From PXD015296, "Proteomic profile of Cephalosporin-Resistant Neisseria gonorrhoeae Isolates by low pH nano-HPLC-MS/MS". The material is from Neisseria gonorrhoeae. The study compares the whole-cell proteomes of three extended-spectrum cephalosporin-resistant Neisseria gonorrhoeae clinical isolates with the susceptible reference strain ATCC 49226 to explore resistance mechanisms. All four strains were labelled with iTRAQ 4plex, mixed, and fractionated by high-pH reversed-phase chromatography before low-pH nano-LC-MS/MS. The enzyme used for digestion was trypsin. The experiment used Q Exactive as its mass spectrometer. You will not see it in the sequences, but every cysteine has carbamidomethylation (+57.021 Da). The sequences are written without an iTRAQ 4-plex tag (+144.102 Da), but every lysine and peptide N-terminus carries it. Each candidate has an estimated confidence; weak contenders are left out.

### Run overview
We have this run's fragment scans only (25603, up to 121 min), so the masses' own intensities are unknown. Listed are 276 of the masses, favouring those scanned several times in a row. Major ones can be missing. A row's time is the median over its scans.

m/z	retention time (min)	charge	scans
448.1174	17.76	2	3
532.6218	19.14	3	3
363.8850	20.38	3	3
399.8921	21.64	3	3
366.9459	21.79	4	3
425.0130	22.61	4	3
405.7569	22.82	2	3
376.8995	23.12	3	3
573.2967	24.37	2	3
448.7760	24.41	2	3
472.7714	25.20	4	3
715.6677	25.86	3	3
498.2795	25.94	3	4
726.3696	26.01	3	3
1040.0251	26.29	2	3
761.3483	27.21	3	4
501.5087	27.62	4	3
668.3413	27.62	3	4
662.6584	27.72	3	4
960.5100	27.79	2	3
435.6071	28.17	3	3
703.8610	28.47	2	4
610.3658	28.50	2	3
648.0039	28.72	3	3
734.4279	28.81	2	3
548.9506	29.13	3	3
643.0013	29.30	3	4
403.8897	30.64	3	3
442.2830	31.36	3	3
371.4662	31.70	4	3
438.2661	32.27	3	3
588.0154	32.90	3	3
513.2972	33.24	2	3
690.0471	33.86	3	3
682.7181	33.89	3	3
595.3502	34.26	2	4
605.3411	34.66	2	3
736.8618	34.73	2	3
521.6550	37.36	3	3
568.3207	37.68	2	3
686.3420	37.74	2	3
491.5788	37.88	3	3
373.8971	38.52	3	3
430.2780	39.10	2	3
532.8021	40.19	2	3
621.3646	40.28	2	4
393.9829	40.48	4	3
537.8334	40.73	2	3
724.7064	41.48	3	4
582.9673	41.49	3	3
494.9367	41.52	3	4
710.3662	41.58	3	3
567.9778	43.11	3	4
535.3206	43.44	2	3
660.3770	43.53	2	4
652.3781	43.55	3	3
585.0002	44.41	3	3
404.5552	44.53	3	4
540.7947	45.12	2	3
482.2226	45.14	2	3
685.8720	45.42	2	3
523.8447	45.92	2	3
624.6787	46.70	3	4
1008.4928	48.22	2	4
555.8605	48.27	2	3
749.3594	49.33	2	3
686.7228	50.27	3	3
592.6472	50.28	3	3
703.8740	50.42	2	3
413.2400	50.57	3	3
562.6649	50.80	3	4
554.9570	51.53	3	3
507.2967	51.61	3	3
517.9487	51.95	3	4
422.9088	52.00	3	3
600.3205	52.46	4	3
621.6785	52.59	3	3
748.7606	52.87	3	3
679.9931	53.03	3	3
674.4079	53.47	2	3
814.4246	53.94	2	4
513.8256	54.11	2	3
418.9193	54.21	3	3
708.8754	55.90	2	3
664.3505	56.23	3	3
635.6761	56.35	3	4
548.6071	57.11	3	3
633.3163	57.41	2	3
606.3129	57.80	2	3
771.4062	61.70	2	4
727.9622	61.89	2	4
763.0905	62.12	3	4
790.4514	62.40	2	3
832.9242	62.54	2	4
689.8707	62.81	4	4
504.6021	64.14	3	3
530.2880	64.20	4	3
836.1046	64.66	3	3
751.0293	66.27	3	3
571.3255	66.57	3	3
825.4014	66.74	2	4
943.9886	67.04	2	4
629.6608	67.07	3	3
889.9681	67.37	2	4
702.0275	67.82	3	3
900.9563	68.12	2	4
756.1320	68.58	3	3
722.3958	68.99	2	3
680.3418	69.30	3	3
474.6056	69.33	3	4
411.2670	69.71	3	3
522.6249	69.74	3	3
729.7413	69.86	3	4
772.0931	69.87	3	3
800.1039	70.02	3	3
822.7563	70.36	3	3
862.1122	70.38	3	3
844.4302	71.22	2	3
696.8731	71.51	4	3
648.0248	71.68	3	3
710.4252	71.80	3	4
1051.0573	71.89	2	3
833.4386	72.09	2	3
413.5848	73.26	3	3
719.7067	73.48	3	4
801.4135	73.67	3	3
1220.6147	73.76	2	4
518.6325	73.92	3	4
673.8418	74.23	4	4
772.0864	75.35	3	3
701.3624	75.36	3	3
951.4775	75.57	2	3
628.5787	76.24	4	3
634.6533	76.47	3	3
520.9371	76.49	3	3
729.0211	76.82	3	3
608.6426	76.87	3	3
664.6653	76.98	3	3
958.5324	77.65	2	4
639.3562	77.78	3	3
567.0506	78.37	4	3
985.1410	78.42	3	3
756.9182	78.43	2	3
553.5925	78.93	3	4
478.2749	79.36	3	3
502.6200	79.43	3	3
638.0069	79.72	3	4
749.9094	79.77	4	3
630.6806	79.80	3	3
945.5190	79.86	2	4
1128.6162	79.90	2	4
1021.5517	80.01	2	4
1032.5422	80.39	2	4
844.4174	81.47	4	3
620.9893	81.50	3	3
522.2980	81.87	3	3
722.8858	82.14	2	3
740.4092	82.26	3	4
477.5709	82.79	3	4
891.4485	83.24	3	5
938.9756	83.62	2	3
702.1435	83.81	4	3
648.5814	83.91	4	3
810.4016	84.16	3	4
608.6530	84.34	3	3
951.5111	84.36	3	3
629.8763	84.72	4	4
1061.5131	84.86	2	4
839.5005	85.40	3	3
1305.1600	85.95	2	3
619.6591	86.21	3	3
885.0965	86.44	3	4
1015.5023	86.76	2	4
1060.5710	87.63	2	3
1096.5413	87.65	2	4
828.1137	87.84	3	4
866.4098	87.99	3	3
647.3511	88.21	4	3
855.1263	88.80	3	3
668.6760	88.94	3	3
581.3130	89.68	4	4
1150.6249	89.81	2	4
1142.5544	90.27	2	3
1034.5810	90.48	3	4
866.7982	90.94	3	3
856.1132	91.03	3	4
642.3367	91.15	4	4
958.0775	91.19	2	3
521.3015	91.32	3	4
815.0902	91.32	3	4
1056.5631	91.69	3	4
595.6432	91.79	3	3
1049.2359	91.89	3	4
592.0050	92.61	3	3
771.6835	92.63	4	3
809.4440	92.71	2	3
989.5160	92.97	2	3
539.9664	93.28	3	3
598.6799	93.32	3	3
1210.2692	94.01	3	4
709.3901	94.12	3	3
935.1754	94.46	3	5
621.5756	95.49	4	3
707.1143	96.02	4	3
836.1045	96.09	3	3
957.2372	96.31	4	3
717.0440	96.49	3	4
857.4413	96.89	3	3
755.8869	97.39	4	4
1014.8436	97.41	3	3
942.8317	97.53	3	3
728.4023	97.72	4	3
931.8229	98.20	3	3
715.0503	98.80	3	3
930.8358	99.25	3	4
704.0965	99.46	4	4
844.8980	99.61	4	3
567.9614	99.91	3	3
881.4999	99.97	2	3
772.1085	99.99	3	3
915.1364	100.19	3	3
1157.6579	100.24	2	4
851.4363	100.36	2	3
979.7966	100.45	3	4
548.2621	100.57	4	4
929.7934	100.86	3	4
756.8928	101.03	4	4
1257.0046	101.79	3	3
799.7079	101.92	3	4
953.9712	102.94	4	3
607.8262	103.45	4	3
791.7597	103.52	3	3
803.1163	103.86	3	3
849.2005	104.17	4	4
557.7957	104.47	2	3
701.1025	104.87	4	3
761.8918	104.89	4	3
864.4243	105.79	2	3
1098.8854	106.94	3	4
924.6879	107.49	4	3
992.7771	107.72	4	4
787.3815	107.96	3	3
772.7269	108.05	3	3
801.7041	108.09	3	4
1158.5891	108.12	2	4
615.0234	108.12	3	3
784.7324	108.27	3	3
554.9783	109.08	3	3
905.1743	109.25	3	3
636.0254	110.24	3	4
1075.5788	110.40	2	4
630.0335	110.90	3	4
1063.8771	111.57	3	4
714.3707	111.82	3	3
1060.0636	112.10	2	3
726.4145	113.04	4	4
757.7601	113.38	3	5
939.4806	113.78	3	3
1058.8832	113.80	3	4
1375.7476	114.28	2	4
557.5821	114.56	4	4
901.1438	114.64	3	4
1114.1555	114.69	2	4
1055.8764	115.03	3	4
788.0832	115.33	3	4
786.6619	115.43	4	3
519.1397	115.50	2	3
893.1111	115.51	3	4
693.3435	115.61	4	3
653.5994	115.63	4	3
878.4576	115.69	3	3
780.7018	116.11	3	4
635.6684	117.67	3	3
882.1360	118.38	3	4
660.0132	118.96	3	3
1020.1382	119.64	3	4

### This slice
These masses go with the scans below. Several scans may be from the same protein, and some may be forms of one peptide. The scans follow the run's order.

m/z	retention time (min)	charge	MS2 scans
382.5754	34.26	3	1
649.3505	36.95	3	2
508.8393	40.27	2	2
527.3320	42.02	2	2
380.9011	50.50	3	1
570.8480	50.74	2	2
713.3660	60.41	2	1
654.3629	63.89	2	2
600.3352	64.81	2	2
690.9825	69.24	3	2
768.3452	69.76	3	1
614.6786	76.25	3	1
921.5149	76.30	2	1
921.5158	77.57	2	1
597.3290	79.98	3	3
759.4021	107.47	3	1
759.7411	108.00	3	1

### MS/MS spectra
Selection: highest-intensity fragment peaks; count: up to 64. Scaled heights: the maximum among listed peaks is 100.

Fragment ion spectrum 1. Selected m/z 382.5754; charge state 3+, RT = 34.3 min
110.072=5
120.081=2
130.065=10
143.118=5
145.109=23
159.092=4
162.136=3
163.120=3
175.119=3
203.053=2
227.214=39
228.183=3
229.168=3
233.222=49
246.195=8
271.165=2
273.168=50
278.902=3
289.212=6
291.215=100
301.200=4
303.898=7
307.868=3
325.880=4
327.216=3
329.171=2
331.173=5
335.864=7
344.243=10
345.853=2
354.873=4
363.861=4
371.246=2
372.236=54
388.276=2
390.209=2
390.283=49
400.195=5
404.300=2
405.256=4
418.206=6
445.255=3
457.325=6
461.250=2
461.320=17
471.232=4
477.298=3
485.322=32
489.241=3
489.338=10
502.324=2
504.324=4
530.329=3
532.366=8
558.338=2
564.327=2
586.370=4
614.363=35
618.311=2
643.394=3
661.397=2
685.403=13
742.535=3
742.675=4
Plausible peptides:
1. QVIEAAVK	almost certain
Identified fragments: y_1 = 291.215; y_2 = 390.283; y_3 = 461.320; y_5 = 661.397; b_1 = 273.168; b_2 = 372.236; b_3 = 485.322; b_4 = 614.363; b_5 = 685.403; y_5-H2O = 643.394; a_2 = 344.243; a_3 = 457.325; a_4 = 586.370; cleaved tag = 145.109

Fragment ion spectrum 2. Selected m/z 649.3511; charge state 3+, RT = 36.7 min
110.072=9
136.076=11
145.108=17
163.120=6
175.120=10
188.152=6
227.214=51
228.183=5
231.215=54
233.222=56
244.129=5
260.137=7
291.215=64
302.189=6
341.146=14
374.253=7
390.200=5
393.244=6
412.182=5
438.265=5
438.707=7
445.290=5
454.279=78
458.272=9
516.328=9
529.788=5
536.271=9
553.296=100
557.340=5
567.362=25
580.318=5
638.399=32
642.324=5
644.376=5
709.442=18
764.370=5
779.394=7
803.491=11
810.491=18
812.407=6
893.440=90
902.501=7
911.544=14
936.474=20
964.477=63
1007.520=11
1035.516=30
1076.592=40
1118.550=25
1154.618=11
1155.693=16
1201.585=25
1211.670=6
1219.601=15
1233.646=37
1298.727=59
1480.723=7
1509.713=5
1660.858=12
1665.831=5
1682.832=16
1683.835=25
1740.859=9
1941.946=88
Plausible peptides:
1. RHDPENAATTAAIYK	almost certain
Identified fragments: y_1 = 291.215; y_2 = 454.279; y_3 = 567.362; y_4 = 638.399; y_5 = 709.442; y_6 = 810.491; y_7 = 911.544; b_2 = 438.265; b_3 = 553.296; b_5 = 779.394; b_5 2+ = 390.200; b_6 = 893.440; b_7 = 964.477; b_8 = 1035.516; b_3-NH3 = 536.271; b_6-NH3 2+ = 438.707; b_9-H2O = 1118.550; b_10-H2O = 1219.601; a_7 = 936.474; a_8 = 1007.520; int(AAT) = 244.129; int(PEN) = 341.146; int(PENA) = 412.182; H immonium = 110.072; Y immonium = 136.076; cleaved tag = 145.108

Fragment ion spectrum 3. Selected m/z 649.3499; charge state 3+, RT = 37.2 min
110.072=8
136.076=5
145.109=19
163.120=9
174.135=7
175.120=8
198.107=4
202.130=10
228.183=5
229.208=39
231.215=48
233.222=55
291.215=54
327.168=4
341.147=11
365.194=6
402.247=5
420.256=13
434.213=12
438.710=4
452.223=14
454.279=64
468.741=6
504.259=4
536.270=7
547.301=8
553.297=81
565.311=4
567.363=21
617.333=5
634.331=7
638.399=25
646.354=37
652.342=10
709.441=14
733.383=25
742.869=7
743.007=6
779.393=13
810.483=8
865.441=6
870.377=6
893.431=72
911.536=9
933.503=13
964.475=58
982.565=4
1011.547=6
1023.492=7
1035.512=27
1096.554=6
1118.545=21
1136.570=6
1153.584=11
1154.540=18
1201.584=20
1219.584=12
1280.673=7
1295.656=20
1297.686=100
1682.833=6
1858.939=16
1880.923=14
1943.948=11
The same precursor as scan 2. The peaks in common include scan 2's b_8, y_1, y_2, y_3, y_4, y_5, y_6 and y_7.
Plausible peptides:
1. RHDPENAATTAAIYK	almost certain
Identified fragments: y_1 = 291.215; y_2 = 454.279; y_3 = 567.363; y_4 = 638.399; y_5 = 709.441; y_6 = 810.483; y_7 = 911.536; y_8 = 982.565; b_3 = 553.297; b_5 = 779.393; b_6 = 893.431; b_7 = 964.475; b_8 = 1035.512; b_9 = 1136.570; b_2-H2O = 420.256; b_3-NH3 = 536.270; b_6-NH3 2+ = 438.710; b_9-H2O = 1118.545; b_10-H2O = 1219.584; a_6 = 865.441; int(PEN) = 341.147; H immonium = 110.072; Y immonium = 136.076; cleaved tag = 145.109

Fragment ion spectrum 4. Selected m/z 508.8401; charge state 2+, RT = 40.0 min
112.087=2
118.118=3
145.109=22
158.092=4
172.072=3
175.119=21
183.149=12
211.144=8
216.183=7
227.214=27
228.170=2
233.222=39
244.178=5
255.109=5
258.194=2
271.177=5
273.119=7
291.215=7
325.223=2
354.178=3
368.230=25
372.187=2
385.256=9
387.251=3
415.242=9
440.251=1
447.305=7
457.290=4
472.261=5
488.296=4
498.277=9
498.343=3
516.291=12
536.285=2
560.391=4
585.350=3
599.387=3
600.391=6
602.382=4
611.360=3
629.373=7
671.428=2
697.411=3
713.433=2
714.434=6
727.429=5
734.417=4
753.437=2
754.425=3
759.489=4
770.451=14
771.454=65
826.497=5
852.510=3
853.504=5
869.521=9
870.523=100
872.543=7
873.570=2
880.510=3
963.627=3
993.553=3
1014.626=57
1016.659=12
Plausible peptides:
1. LAQIGVK	highly likely
Identified fragments: y_1 = 291.215; y_3 = 447.305; y_4 = 560.391; y_6 = 759.489; b_1 = 258.194; b_3 = 457.290; y_5-NH3 = 671.428; cleaved tag = 145.109
Looks chimeric with: VGNTLPIR, 2+, precursor 507.31. Ions: y_1 = 175.119; y_3 = 385.256; b_3 = 415.242; y_4 = 498.343; b_4 = 516.291; y_5 = 599.387; b_5 = 629.373; y_6 = 713.433; y_7 = 770.451

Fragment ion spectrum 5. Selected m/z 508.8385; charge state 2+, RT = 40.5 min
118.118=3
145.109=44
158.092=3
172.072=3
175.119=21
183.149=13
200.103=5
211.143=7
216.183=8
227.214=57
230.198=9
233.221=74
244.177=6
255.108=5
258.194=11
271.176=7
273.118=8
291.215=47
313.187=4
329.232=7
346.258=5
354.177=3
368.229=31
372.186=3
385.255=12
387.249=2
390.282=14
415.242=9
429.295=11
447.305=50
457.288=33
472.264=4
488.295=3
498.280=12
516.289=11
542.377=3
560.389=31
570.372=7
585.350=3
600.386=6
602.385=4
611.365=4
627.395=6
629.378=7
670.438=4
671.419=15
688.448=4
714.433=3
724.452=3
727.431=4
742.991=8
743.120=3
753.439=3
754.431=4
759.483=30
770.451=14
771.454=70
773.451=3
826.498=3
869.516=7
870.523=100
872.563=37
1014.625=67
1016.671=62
Same precursor as scan 4. Shared peaks include that scan's b_1, b_3, y_1, y_3, y_4 and y_6.
Plausible peptides:
1. LAQIGVK	almost certain
Identified fragments: y_1 = 291.215; y_2 = 390.282; y_3 = 447.305; y_4 = 560.389; y_5 = 688.448; y_6 = 759.483; b_1 = 258.194; b_2 = 329.232; b_3 = 457.288; b_4 = 570.372; b_5 = 627.395; y_4-H2O = 542.377; y_5-NH3 = 671.419; a_1 = 230.198; a_3 = 429.295; precursor = 1016.671; int(AQI) = 313.187; cleaved tag = 145.109
Looks chimeric with: VGNTLPIR, 2+, precursor 507.32. Ions: y_1 = 175.119; y_3 = 385.255; b_3 = 415.242; b_4 = 516.289; b_5 = 629.378; y_7 = 770.451

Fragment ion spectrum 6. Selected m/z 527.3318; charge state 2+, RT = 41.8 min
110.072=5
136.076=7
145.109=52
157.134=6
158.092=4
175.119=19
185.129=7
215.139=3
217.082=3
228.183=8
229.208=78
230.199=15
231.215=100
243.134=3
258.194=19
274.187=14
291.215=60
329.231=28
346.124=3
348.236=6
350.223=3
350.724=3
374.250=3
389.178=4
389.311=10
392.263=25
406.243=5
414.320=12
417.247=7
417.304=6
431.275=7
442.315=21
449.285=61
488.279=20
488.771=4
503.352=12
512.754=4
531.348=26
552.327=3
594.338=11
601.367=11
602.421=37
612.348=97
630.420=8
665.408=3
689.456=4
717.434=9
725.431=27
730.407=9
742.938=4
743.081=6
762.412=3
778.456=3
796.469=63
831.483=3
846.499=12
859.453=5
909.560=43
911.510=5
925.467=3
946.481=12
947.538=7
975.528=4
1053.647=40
Plausible peptides:
1. IAIYGTK	almost certain
Identified fragments: y_1 = 291.215; y_2 = 392.263; y_3 = 449.285; y_4 = 612.348; y_5 = 725.431; y_6 = 796.469; b_1 = 258.194; b_2 = 329.231; b_3 = 442.315; y_1-NH3 = 274.187; y_2-H2O = 374.250; y_3-H2O = 431.275; y_4-H2O = 594.338; y_6-H2O = 778.456; a_1 = 230.199; a_3 = 414.320; int(AI-CO) = 157.134; int(AI) = 185.129; Y immonium = 136.076; cleaved tag = 145.109
Looks chimeric with: KNVSEELALER, 3+, precursor 525.97. Ions: y_1 = 175.119; y_3 = 417.247; b_2 = 531.348; y_5 = 601.367; b_3 = 630.420; y_6 = 730.407; y_7 = 859.453; y_8 = 946.481

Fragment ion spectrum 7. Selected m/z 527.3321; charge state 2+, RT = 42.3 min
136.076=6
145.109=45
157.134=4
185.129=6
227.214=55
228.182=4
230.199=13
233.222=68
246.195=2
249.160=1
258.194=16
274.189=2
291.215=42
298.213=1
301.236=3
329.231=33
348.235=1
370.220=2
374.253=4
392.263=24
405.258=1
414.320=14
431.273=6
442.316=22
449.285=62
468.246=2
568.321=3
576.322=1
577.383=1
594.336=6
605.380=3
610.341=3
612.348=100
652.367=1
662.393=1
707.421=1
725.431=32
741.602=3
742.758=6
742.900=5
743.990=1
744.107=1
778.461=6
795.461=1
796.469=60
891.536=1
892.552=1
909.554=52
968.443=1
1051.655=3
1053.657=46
Same precursor as scan 6. Recurring here: scan 6's b_2, b_3, y_1, y_2, y_3, y_4, y_5 and y_6.
Plausible peptides:
1. IAIYGTK	almost certain
Identified fragments: y_1 = 291.215; y_2 = 392.263; y_3 = 449.285; y_4 = 612.348; y_5 = 725.431; y_6 = 796.469; b_1 = 258.194; b_2 = 329.231; b_3 = 442.316; b_4 = 605.380; y_1-NH3 = 274.189; y_2-H2O = 374.253; y_3-H2O = 431.273; y_4-H2O = 594.336; y_5-H2O = 707.421; y_6-H2O = 778.461; a_1 = 230.199; a_2 = 301.236; a_3 = 414.320; a_4 = 577.383; precursor = 1053.657; int(AI-CO) = 157.134; int(AI) = 185.129; Y immonium = 136.076; cleaved tag = 145.109

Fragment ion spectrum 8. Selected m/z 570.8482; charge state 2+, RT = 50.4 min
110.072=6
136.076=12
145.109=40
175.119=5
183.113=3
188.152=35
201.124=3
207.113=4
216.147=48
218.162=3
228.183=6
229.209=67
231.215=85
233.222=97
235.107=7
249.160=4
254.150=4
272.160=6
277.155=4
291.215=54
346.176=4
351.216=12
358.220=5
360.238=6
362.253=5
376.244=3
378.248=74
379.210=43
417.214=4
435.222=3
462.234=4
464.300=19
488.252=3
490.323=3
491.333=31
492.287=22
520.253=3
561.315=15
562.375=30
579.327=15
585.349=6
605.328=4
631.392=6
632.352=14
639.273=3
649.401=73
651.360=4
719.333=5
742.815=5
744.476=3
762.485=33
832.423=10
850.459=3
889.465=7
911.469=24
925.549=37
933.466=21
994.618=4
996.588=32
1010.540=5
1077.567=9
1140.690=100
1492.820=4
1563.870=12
Plausible peptides:
1. AYLSALSK	almost certain
Identified fragments: y_1 = 291.215; y_2 = 378.248; y_3 = 491.333; y_5 = 649.401; y_6 = 762.485; y_7 = 925.549; b_1 = 216.147; b_2 = 379.210; b_4 = 579.327; y_2-H2O = 360.238; y_5-H2O = 631.392; y_6-H2O = 744.476; b_4-H2O = 561.315; b_5-H2O = 632.352; a_1 = 188.152; a_2 = 351.216; a_3 = 464.300; precursor = 1140.690; int(LS-H2O) = 183.113; int(LS) = 201.124; int(YL-CO) = 249.160; int(LSA-H2O) = 254.150; int(LSA) = 272.160; int(YL) = 277.155; int(YLSA) = 435.222; Y immonium = 136.076; cleaved tag = 145.109

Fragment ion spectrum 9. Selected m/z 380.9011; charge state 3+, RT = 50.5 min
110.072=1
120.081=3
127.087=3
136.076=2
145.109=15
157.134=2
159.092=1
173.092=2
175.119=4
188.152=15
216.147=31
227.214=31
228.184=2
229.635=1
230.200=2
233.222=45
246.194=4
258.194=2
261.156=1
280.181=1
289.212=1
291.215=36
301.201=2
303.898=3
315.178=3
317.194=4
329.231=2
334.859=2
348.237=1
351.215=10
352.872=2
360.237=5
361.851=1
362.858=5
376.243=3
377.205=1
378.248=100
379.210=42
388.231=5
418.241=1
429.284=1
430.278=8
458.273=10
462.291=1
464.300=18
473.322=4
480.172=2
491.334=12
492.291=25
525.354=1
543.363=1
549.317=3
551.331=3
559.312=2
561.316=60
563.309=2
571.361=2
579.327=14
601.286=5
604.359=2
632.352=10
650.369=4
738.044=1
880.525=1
The same neutral mass as scan 8, at another charge and at about the same time. Recurring here: that scan's b_1, b_2, b_4, y_1, y_2 and y_3.
Plausible peptides:
1. AYLSALSK	almost certain
Identified fragments: y_1 = 291.215; y_2 = 378.248; y_3 = 491.334; b_1 = 216.147; b_2 = 379.210; b_3 = 492.291; b_4 = 579.327; b_5 = 650.369; y_2-H2O = 360.237; y_3-H2O = 473.322; b_4-H2O = 561.316; b_5-H2O = 632.352; a_1 = 188.152; a_2 = 351.215; a_3 = 464.300; a_4 = 551.331; Y immonium = 136.076; cleaved tag = 145.109

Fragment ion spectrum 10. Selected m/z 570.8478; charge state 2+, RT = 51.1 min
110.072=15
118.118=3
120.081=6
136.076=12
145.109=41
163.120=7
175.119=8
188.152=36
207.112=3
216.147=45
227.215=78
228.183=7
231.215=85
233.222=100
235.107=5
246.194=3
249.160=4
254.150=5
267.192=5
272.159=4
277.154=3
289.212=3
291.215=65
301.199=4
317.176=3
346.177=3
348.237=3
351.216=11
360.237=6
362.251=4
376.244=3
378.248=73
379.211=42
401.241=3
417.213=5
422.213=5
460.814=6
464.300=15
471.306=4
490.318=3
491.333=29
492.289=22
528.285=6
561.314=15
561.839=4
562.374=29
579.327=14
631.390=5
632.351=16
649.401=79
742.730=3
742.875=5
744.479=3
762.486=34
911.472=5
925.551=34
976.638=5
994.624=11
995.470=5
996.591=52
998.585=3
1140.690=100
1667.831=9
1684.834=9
Same neutral mass as scan 9, at another charge. Recurring here: that scan's b_1, b_2, b_4, y_1, y_2 and y_3.
Plausible peptides:
1. AYLSALSK	almost certain
Identified fragments: y_1 = 291.215; y_2 = 378.248; y_3 = 491.333; y_4 = 562.374; y_5 = 649.401; y_6 = 762.486; y_7 = 925.551; b_1 = 216.147; b_2 = 379.211; b_4 = 579.327; y_2-H2O = 360.237; y_5-H2O = 631.390; y_6-H2O = 744.479; b_4-H2O = 561.314; b_5-H2O = 632.351; a_1 = 188.152; a_2 = 351.216; a_3 = 464.300; precursor-H2O 2+ = 561.839; precursor = 1140.690; int(YL-CO) = 249.160; int(LSA-H2O) = 254.150; int(LSA) = 272.159; int(YL) = 277.154; Y immonium = 136.076; cleaved tag = 145.109

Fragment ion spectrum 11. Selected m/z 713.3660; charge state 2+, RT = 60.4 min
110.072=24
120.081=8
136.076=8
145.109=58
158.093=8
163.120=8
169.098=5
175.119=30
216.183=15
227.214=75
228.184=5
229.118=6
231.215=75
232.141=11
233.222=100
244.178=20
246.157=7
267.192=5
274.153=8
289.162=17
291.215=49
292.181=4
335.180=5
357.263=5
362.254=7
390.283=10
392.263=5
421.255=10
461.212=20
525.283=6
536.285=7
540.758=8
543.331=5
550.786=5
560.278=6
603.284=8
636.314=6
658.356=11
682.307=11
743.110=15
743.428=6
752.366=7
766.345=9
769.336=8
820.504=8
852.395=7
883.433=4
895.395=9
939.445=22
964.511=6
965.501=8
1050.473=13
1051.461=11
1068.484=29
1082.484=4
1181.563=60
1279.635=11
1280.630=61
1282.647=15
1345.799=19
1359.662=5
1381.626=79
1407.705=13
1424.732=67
Plausible peptides:
1. SNDVITDDVFR selected as M+1	more likely than not
Identified fragments: y_1 = 175.119; y_3 = 421.255; y_4 = 536.285; y_6 = 752.366; y_8 = 964.511; b_1 = 232.141; b_3 = 461.212; b_4 = 560.278; y_1-NH3 = 158.093; F immonium = 120.081; cleaved tag = 145.109

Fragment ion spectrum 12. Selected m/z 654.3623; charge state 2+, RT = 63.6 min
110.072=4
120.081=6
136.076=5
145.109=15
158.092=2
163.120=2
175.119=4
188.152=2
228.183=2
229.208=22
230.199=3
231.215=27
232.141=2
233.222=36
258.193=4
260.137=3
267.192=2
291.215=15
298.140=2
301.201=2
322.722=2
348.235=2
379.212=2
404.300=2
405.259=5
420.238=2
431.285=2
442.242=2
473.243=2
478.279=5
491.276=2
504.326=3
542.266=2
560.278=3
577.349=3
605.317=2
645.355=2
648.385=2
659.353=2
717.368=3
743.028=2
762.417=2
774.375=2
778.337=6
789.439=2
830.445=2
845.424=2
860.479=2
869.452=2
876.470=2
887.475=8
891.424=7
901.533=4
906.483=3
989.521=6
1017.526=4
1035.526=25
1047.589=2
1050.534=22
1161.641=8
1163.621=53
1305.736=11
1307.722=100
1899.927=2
Plausible peptides: no peptide assigned

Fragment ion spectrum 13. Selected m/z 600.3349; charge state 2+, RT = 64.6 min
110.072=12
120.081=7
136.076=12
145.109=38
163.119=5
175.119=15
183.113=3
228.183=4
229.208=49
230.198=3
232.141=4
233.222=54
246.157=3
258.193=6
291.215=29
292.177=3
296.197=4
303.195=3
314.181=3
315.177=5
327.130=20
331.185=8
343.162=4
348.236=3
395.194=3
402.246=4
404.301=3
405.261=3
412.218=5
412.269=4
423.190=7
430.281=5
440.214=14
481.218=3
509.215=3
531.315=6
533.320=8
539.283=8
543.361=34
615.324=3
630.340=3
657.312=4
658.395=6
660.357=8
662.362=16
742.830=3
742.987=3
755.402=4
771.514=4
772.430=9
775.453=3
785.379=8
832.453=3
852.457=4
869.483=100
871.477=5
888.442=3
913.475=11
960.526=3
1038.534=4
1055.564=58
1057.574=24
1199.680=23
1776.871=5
Plausible peptides:
1. WPNDLVVGR	almost certain
Identified fragments: y_1 = 175.119; y_2 = 232.141; y_4 = 430.281; y_5 = 543.361; y_6 = 658.395; y_7 = 772.430; y_8 = 869.483; b_1 = 331.185; b_4 = 657.312; y_3-NH3 = 314.181; y_4-H2O = 412.269; y_7-NH3 = 755.402; y_8-NH3 = 852.457; a_1 = 303.195; int(PND) = 327.130; int(NDL) = 343.162; int(PNDL) = 440.214; int(PNDLV) = 539.283; cleaved tag = 145.109

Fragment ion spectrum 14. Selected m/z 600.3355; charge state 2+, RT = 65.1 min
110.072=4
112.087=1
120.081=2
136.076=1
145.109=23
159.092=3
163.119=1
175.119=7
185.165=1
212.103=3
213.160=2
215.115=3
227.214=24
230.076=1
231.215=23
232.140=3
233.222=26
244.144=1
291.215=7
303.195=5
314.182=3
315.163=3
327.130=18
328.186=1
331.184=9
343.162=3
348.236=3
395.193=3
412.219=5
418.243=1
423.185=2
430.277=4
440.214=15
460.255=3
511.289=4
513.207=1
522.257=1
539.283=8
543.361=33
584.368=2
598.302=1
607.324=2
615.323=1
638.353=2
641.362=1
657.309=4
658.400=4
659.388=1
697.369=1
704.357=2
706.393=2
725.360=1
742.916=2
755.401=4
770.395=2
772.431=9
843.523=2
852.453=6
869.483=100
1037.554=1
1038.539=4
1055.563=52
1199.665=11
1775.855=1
Same precursor as scan 13. Shared peaks include that scan's b_4, y_1, y_2, y_4, y_5, y_7 and y_8.
Plausible peptides:
1. WPNDLVVGR	almost certain
Identified fragments: y_1 = 175.119; y_2 = 232.140; y_4 = 430.277; y_5 = 543.361; y_7 = 772.431; y_8 = 869.483; b_4 = 657.309; b_5 = 770.395; y_2-NH3 = 215.115; y_3-NH3 = 314.182; y_6-NH3 = 641.362; y_7-NH3 = 755.401; a_1 = 303.195; precursor = 1199.665; int(LV-CO) = 185.165; int(PN) = 212.103; int(LV) = 213.160; int(ND) = 230.076; int(PND) = 327.130; int(DLV) = 328.186; int(NDL) = 343.162; int(PNDL) = 440.214; int(PNDLV) = 539.283; int(PNDLVV) = 638.353; R-NH3 immonium = 112.087; W immonium = 159.092; cleaved tag = 145.109

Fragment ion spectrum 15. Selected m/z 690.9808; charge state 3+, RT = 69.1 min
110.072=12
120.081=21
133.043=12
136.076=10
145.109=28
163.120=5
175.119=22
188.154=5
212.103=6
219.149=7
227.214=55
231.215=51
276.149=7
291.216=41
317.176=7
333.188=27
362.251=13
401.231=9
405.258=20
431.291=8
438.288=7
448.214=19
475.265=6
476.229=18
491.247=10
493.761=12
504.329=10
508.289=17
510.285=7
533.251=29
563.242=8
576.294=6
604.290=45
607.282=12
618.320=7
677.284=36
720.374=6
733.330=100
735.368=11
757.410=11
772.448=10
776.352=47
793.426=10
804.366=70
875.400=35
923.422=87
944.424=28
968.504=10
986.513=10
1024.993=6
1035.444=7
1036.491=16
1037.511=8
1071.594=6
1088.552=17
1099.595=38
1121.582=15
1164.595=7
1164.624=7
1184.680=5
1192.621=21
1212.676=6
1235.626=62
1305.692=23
Plausible peptides:
1. MAEGAEAACIFVNDDASR	almost certain
Identified fragments: y_1 = 175.119; y_3 = 333.188; y_4 = 448.214; y_5 = 563.242; y_6 = 677.284; y_7 = 776.352; y_8 = 923.422; b_1 = 276.149; b_3 = 476.229; b_4 = 533.251; b_5 = 604.290; b_6 = 733.330; b_7 = 804.366; b_8 = 875.400; a_5 = 576.294; F immonium = 120.081; C(cam) immonium = 133.043; cleaved tag = 145.109

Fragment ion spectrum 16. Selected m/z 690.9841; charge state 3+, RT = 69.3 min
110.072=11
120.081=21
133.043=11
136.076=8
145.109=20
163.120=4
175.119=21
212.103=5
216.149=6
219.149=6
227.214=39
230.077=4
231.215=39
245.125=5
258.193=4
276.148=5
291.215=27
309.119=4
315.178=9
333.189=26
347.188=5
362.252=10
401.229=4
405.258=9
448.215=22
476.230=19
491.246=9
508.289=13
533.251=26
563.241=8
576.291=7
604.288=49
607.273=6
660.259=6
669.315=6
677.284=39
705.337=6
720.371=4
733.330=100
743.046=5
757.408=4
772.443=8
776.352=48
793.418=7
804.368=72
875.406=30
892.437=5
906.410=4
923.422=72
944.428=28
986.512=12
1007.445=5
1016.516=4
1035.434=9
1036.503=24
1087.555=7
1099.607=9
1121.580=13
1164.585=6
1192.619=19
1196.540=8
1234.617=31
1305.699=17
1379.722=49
Same precursor as scan 15 and at about the same time. Shared peaks include that scan's b_8, y_1, y_3, y_4, y_5, y_6, y_7 and y_8.
Plausible peptides:
1. MAEGAEAACIFVNDDASR	almost certain
Identified fragments: y_1 = 175.119; y_3 = 333.189; y_4 = 448.215; y_5 = 563.241; y_6 = 677.284; y_7 = 776.352; y_8 = 923.422; y_9 = 1036.503; y_10 = 1196.540; b_1 = 276.148; b_2 = 347.188; b_3 = 476.230; b_4 = 533.251; b_5 = 604.288; b_6 = 733.330; b_7 = 804.368; b_8 = 875.406; b_9 = 1035.434; y_2-NH3 = 245.125; y_3-H2O = 315.178; y_6-NH3 = 660.259; a_5 = 576.291; a_6 = 705.337; a_9 = 1007.445; int(ND) = 230.077; F immonium = 120.081; C(cam) immonium = 133.043; cleaved tag = 145.109

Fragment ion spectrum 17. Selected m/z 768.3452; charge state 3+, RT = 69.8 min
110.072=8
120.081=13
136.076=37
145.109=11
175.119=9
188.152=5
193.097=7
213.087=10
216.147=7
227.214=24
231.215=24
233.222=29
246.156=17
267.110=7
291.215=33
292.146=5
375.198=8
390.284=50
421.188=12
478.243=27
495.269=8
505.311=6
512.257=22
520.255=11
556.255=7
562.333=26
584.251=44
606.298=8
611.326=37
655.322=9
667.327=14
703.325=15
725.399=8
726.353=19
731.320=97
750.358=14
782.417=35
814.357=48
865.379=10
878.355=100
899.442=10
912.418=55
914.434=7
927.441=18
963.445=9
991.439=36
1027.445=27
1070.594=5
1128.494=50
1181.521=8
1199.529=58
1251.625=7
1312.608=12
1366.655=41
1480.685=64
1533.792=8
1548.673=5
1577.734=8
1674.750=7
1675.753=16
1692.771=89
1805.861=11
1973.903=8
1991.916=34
Plausible peptides:
1. M(ox)EYFM(ox)LLATDGEDVHEAR	highly likely
Identified fragments: y_1 = 175.119; y_2 = 246.156; y_3 = 375.198; y_4 = 512.257; y_5 = 611.326; y_6 = 726.353; y_8 = 912.418; y_9 = 1027.445; y_10 = 1128.494; y_11 = 1199.529; y_12 = 1312.608; b_1 = 292.146; b_2 = 421.188; b_3 = 584.251; b_4 = 731.320; b_5 = 878.355; b_6 = 991.439; y_11-H2O = 1181.521; b_3-CH4SO = 520.255; b_5-CH4SO = 814.357; b_6-CH4SO = 927.441; a_3 = 556.255; a_4 = 703.325; a_6 = 963.445; int(HE) = 267.110; H immonium = 110.072; F immonium = 120.081; Y immonium = 136.076; cleaved tag = 145.109
Looks chimeric with: AFDQSGDKNDNPDIADYMGYGDVK, 4+, precursor 767.61. Ions: y_1 = 291.215; y_2 = 390.284; b_3 = 478.243; y_3 = 505.311; y_4 = 562.333; b_4 = 606.298; y_5 = 725.399; b_6 = 750.358; y_6 = 782.417; b_7 = 865.379; b_9 = 1251.625; b_10 = 1366.655; b_11 = 1480.685; b_12 = 1577.734; b_13 = 1692.771; b_14 = 1805.861; b_16 = 1991.916

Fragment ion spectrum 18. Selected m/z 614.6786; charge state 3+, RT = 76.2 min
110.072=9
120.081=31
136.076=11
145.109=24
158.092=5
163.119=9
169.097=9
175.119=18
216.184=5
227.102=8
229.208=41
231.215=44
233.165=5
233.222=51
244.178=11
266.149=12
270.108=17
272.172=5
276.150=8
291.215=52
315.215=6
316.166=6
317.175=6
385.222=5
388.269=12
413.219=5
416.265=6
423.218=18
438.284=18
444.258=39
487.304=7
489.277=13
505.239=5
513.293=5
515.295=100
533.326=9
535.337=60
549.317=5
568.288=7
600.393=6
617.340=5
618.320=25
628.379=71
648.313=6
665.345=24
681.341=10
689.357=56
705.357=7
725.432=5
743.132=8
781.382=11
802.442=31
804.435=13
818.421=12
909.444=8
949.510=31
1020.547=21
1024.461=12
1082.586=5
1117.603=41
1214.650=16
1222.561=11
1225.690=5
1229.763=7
Plausible peptides:
1. VAEALPPAFLAENTVR	almost certain
Identified fragments: y_1 = 175.119; y_4 = 489.277; y_5 = 618.320; y_6 = 689.357; y_7 = 802.442; y_8 = 949.510; y_9 = 1020.547; y_10 = 1117.603; y_11 = 1214.650; b_1 = 244.178; b_2 = 315.215; b_3 = 444.258; b_4 = 515.295; b_5 = 628.379; b_6 = 725.432; y_1-NH3 = 158.092; a_1 = 216.184; a_3 = 416.265; int(PA) = 169.097; int(PPA) = 266.149; int(PAF) = 316.166; int(PPAF) = 413.219; F immonium = 120.081; cleaved tag = 145.109

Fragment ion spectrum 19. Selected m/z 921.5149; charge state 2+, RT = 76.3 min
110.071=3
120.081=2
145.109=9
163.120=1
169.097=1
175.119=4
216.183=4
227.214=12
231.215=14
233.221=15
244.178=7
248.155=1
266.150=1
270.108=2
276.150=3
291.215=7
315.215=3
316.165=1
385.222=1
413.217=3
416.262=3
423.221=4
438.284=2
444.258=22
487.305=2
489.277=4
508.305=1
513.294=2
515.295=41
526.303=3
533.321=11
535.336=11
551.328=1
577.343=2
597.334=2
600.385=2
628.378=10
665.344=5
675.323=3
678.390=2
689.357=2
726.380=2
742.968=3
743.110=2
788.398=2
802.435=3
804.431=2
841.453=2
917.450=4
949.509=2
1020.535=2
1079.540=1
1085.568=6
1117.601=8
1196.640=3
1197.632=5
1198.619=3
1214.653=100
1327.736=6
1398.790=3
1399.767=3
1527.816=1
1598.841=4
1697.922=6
Same neutral mass as scan 18, in a different charge state and at about the same time. Shared peaks include scan 18's b_5, y_1, y_4, y_6, y_7, y_8, y_10 and y_11.
Plausible peptides:
1. VAEALPPAFLAENTVR	almost certain
Identified fragments: y_1 = 175.119; y_4 = 489.277; y_6 = 689.357; y_7 = 802.435; y_8 = 949.509; y_10 = 1117.601; y_11 = 1214.653; y_12 = 1327.736; y_14 = 1527.816; y_15 = 1598.841; b_1 = 244.178; b_2 = 315.215; b_3 = 444.258; b_4 = 515.295; b_5 = 628.378; y_11-H2O = 1196.640; y_11-NH3 = 1197.632; a_1 = 216.183; a_3 = 416.262; a_5 = 600.385; int(PA) = 169.097; int(PPA) = 266.150; int(PAF) = 316.165; int(PPAF) = 413.217; int(PPAFL) = 526.303; F immonium = 120.081; cleaved tag = 145.109

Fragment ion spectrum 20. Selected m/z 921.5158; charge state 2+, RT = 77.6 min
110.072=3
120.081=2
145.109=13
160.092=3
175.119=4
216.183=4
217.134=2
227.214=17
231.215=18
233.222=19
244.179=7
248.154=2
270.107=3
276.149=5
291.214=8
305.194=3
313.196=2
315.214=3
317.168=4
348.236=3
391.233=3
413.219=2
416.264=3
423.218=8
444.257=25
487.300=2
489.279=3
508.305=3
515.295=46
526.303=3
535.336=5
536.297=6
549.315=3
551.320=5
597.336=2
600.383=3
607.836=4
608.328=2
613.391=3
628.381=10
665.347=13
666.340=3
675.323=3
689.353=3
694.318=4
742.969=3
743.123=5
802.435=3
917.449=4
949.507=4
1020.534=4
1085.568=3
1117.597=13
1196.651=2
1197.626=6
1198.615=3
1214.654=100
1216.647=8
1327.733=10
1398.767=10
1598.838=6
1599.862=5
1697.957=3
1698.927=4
Same precursor as scan 19. The peaks in common include that scan's y_4, y_6, y_7, y_8, y_10, y_11, y_12 and y_15.
Plausible peptides:
1. VAEALPPAFLAENTVR	almost certain
Identified fragments: y_1 = 175.119; y_4 = 489.279; y_6 = 689.353; y_7 = 802.435; y_8 = 949.507; y_9 = 1020.534; y_10 = 1117.597; y_11 = 1214.654; y_11 2+ = 607.836; y_12 = 1327.733; y_13 = 1398.767; y_15 = 1598.838; b_1 = 244.179; b_2 = 315.214; b_3 = 444.257; b_4 = 515.295; b_5 = 628.381; y_11-H2O = 1196.651; y_11-NH3 = 1197.626; a_1 = 216.183; a_3 = 416.264; a_4 = 487.300; a_5 = 600.383; int(PPAF) = 413.219; int(PPAFL) = 526.303; int(PPAFLA) = 597.336; F immonium = 120.081; cleaved tag = 145.109

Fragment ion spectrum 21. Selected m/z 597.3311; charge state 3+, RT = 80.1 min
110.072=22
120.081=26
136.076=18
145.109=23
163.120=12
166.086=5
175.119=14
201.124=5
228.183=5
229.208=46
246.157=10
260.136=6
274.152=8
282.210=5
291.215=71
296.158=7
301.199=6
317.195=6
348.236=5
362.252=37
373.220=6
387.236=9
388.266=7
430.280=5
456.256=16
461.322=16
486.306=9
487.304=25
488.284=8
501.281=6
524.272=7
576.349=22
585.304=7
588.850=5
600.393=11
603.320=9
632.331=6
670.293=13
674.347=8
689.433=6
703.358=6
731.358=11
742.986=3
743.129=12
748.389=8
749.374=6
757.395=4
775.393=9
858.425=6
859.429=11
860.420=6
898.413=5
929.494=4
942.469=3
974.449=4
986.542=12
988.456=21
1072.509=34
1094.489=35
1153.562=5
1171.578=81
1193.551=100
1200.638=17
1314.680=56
Plausible peptides: unidentified

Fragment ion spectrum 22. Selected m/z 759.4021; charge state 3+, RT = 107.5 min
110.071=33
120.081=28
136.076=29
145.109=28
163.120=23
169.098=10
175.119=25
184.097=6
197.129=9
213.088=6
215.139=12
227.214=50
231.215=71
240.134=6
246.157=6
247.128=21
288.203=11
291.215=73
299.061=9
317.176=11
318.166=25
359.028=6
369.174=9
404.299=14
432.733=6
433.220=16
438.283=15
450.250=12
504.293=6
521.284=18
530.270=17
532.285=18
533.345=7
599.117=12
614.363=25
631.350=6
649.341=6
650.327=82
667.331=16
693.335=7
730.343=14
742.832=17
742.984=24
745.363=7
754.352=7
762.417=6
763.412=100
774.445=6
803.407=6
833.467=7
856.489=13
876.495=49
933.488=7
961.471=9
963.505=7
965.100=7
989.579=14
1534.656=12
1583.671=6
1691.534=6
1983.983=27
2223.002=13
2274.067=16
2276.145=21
Plausible peptides:
1. LADLGIELESEEALNAAFAR	highly likely
Identified fragments: y_1 = 175.119; y_2 = 246.157; y_6 = 649.341; y_7 = 762.417; y_8 = 833.467; b_5 = 614.363; b_7 = 856.489; F immonium = 120.081; cleaved tag = 145.109

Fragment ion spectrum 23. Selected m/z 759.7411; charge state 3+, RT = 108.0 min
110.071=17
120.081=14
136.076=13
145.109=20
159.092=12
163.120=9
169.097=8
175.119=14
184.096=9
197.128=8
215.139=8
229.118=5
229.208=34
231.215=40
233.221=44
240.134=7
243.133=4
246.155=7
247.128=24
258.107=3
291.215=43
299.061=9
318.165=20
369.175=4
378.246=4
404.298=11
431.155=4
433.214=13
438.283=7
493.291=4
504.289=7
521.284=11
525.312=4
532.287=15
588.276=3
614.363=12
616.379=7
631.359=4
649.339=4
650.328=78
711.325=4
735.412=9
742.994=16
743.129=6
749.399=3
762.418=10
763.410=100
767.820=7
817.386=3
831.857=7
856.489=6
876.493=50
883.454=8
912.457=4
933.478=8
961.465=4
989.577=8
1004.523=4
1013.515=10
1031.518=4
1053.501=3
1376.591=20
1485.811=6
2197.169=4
Plausible peptides:
1. LADLGIELESEEALNAAFAR selected as M+1	about even
Identified fragments: y_1 = 175.119; y_2 = 246.155; y_6 = 649.339; y_7 = 762.418; b_5 = 614.363; b_7 = 856.489; F immonium = 120.081; cleaved tag = 145.109

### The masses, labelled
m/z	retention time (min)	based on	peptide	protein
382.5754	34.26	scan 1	QVIEAAVK	leuA
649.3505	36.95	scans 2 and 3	RHDPENAATTAAIYK	leuA
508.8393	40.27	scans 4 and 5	LAQIGVK	ldhA
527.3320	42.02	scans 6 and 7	IAIYGTK	ldhA
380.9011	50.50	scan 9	AYLSALSK	leuA
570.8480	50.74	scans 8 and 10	AYLSALSK	leuA
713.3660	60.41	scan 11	SNDVITDDVFR selected as M+1 (uncertain)	ldhA, if the peptide is right
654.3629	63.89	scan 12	unknown	-
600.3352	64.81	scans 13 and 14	WPNDLVVGR	birA/coaX
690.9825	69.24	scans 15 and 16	MAEGAEAACIFVNDDASR	ldhA
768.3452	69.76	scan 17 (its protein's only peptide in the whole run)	M(ox)EYFM(ox)LLATDGEDVHEAR	yciI (rests on one peptide)
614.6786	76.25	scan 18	VAEALPPAFLAENTVR	birA/coaX
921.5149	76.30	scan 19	VAEALPPAFLAENTVR	birA/coaX
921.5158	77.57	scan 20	VAEALPPAFLAENTVR	birA/coaX
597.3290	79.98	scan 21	unknown	-
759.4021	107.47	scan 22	LADLGIELESEEALNAAFAR	leuA
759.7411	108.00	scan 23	LADLGIELESEEALNAAFAR selected as M+1 (only a guess)	leuA, if the peptide is right

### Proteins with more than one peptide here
- Scans 1, 2, 3, 8, 9, 10 and 22: 4 peptides of 2-isopropylmalate synthase (leuA, Q5F8D4). These scans cover residues 24-38, 199-206, 423-442 and 574-581 of its 597 residues. Scan 23 may belong here too.
- Scans 4, 5, 6, 7, 15 and 16: 3 peptides of D-lactate dehydrogenase (ldhA, A0A5K1QF64). These scans cover residues 3-9, 41-58 and 64-70 of its 332 residues. Scan 11 may belong here too.
- Scans 13, 14, 18, 19 and 20: 2 peptides of Bifunctional enzyme BirA/CoaX (birA/coaX, Q5F5C8). These scans cover residues 178-186 and 553-568 of its 592 residues.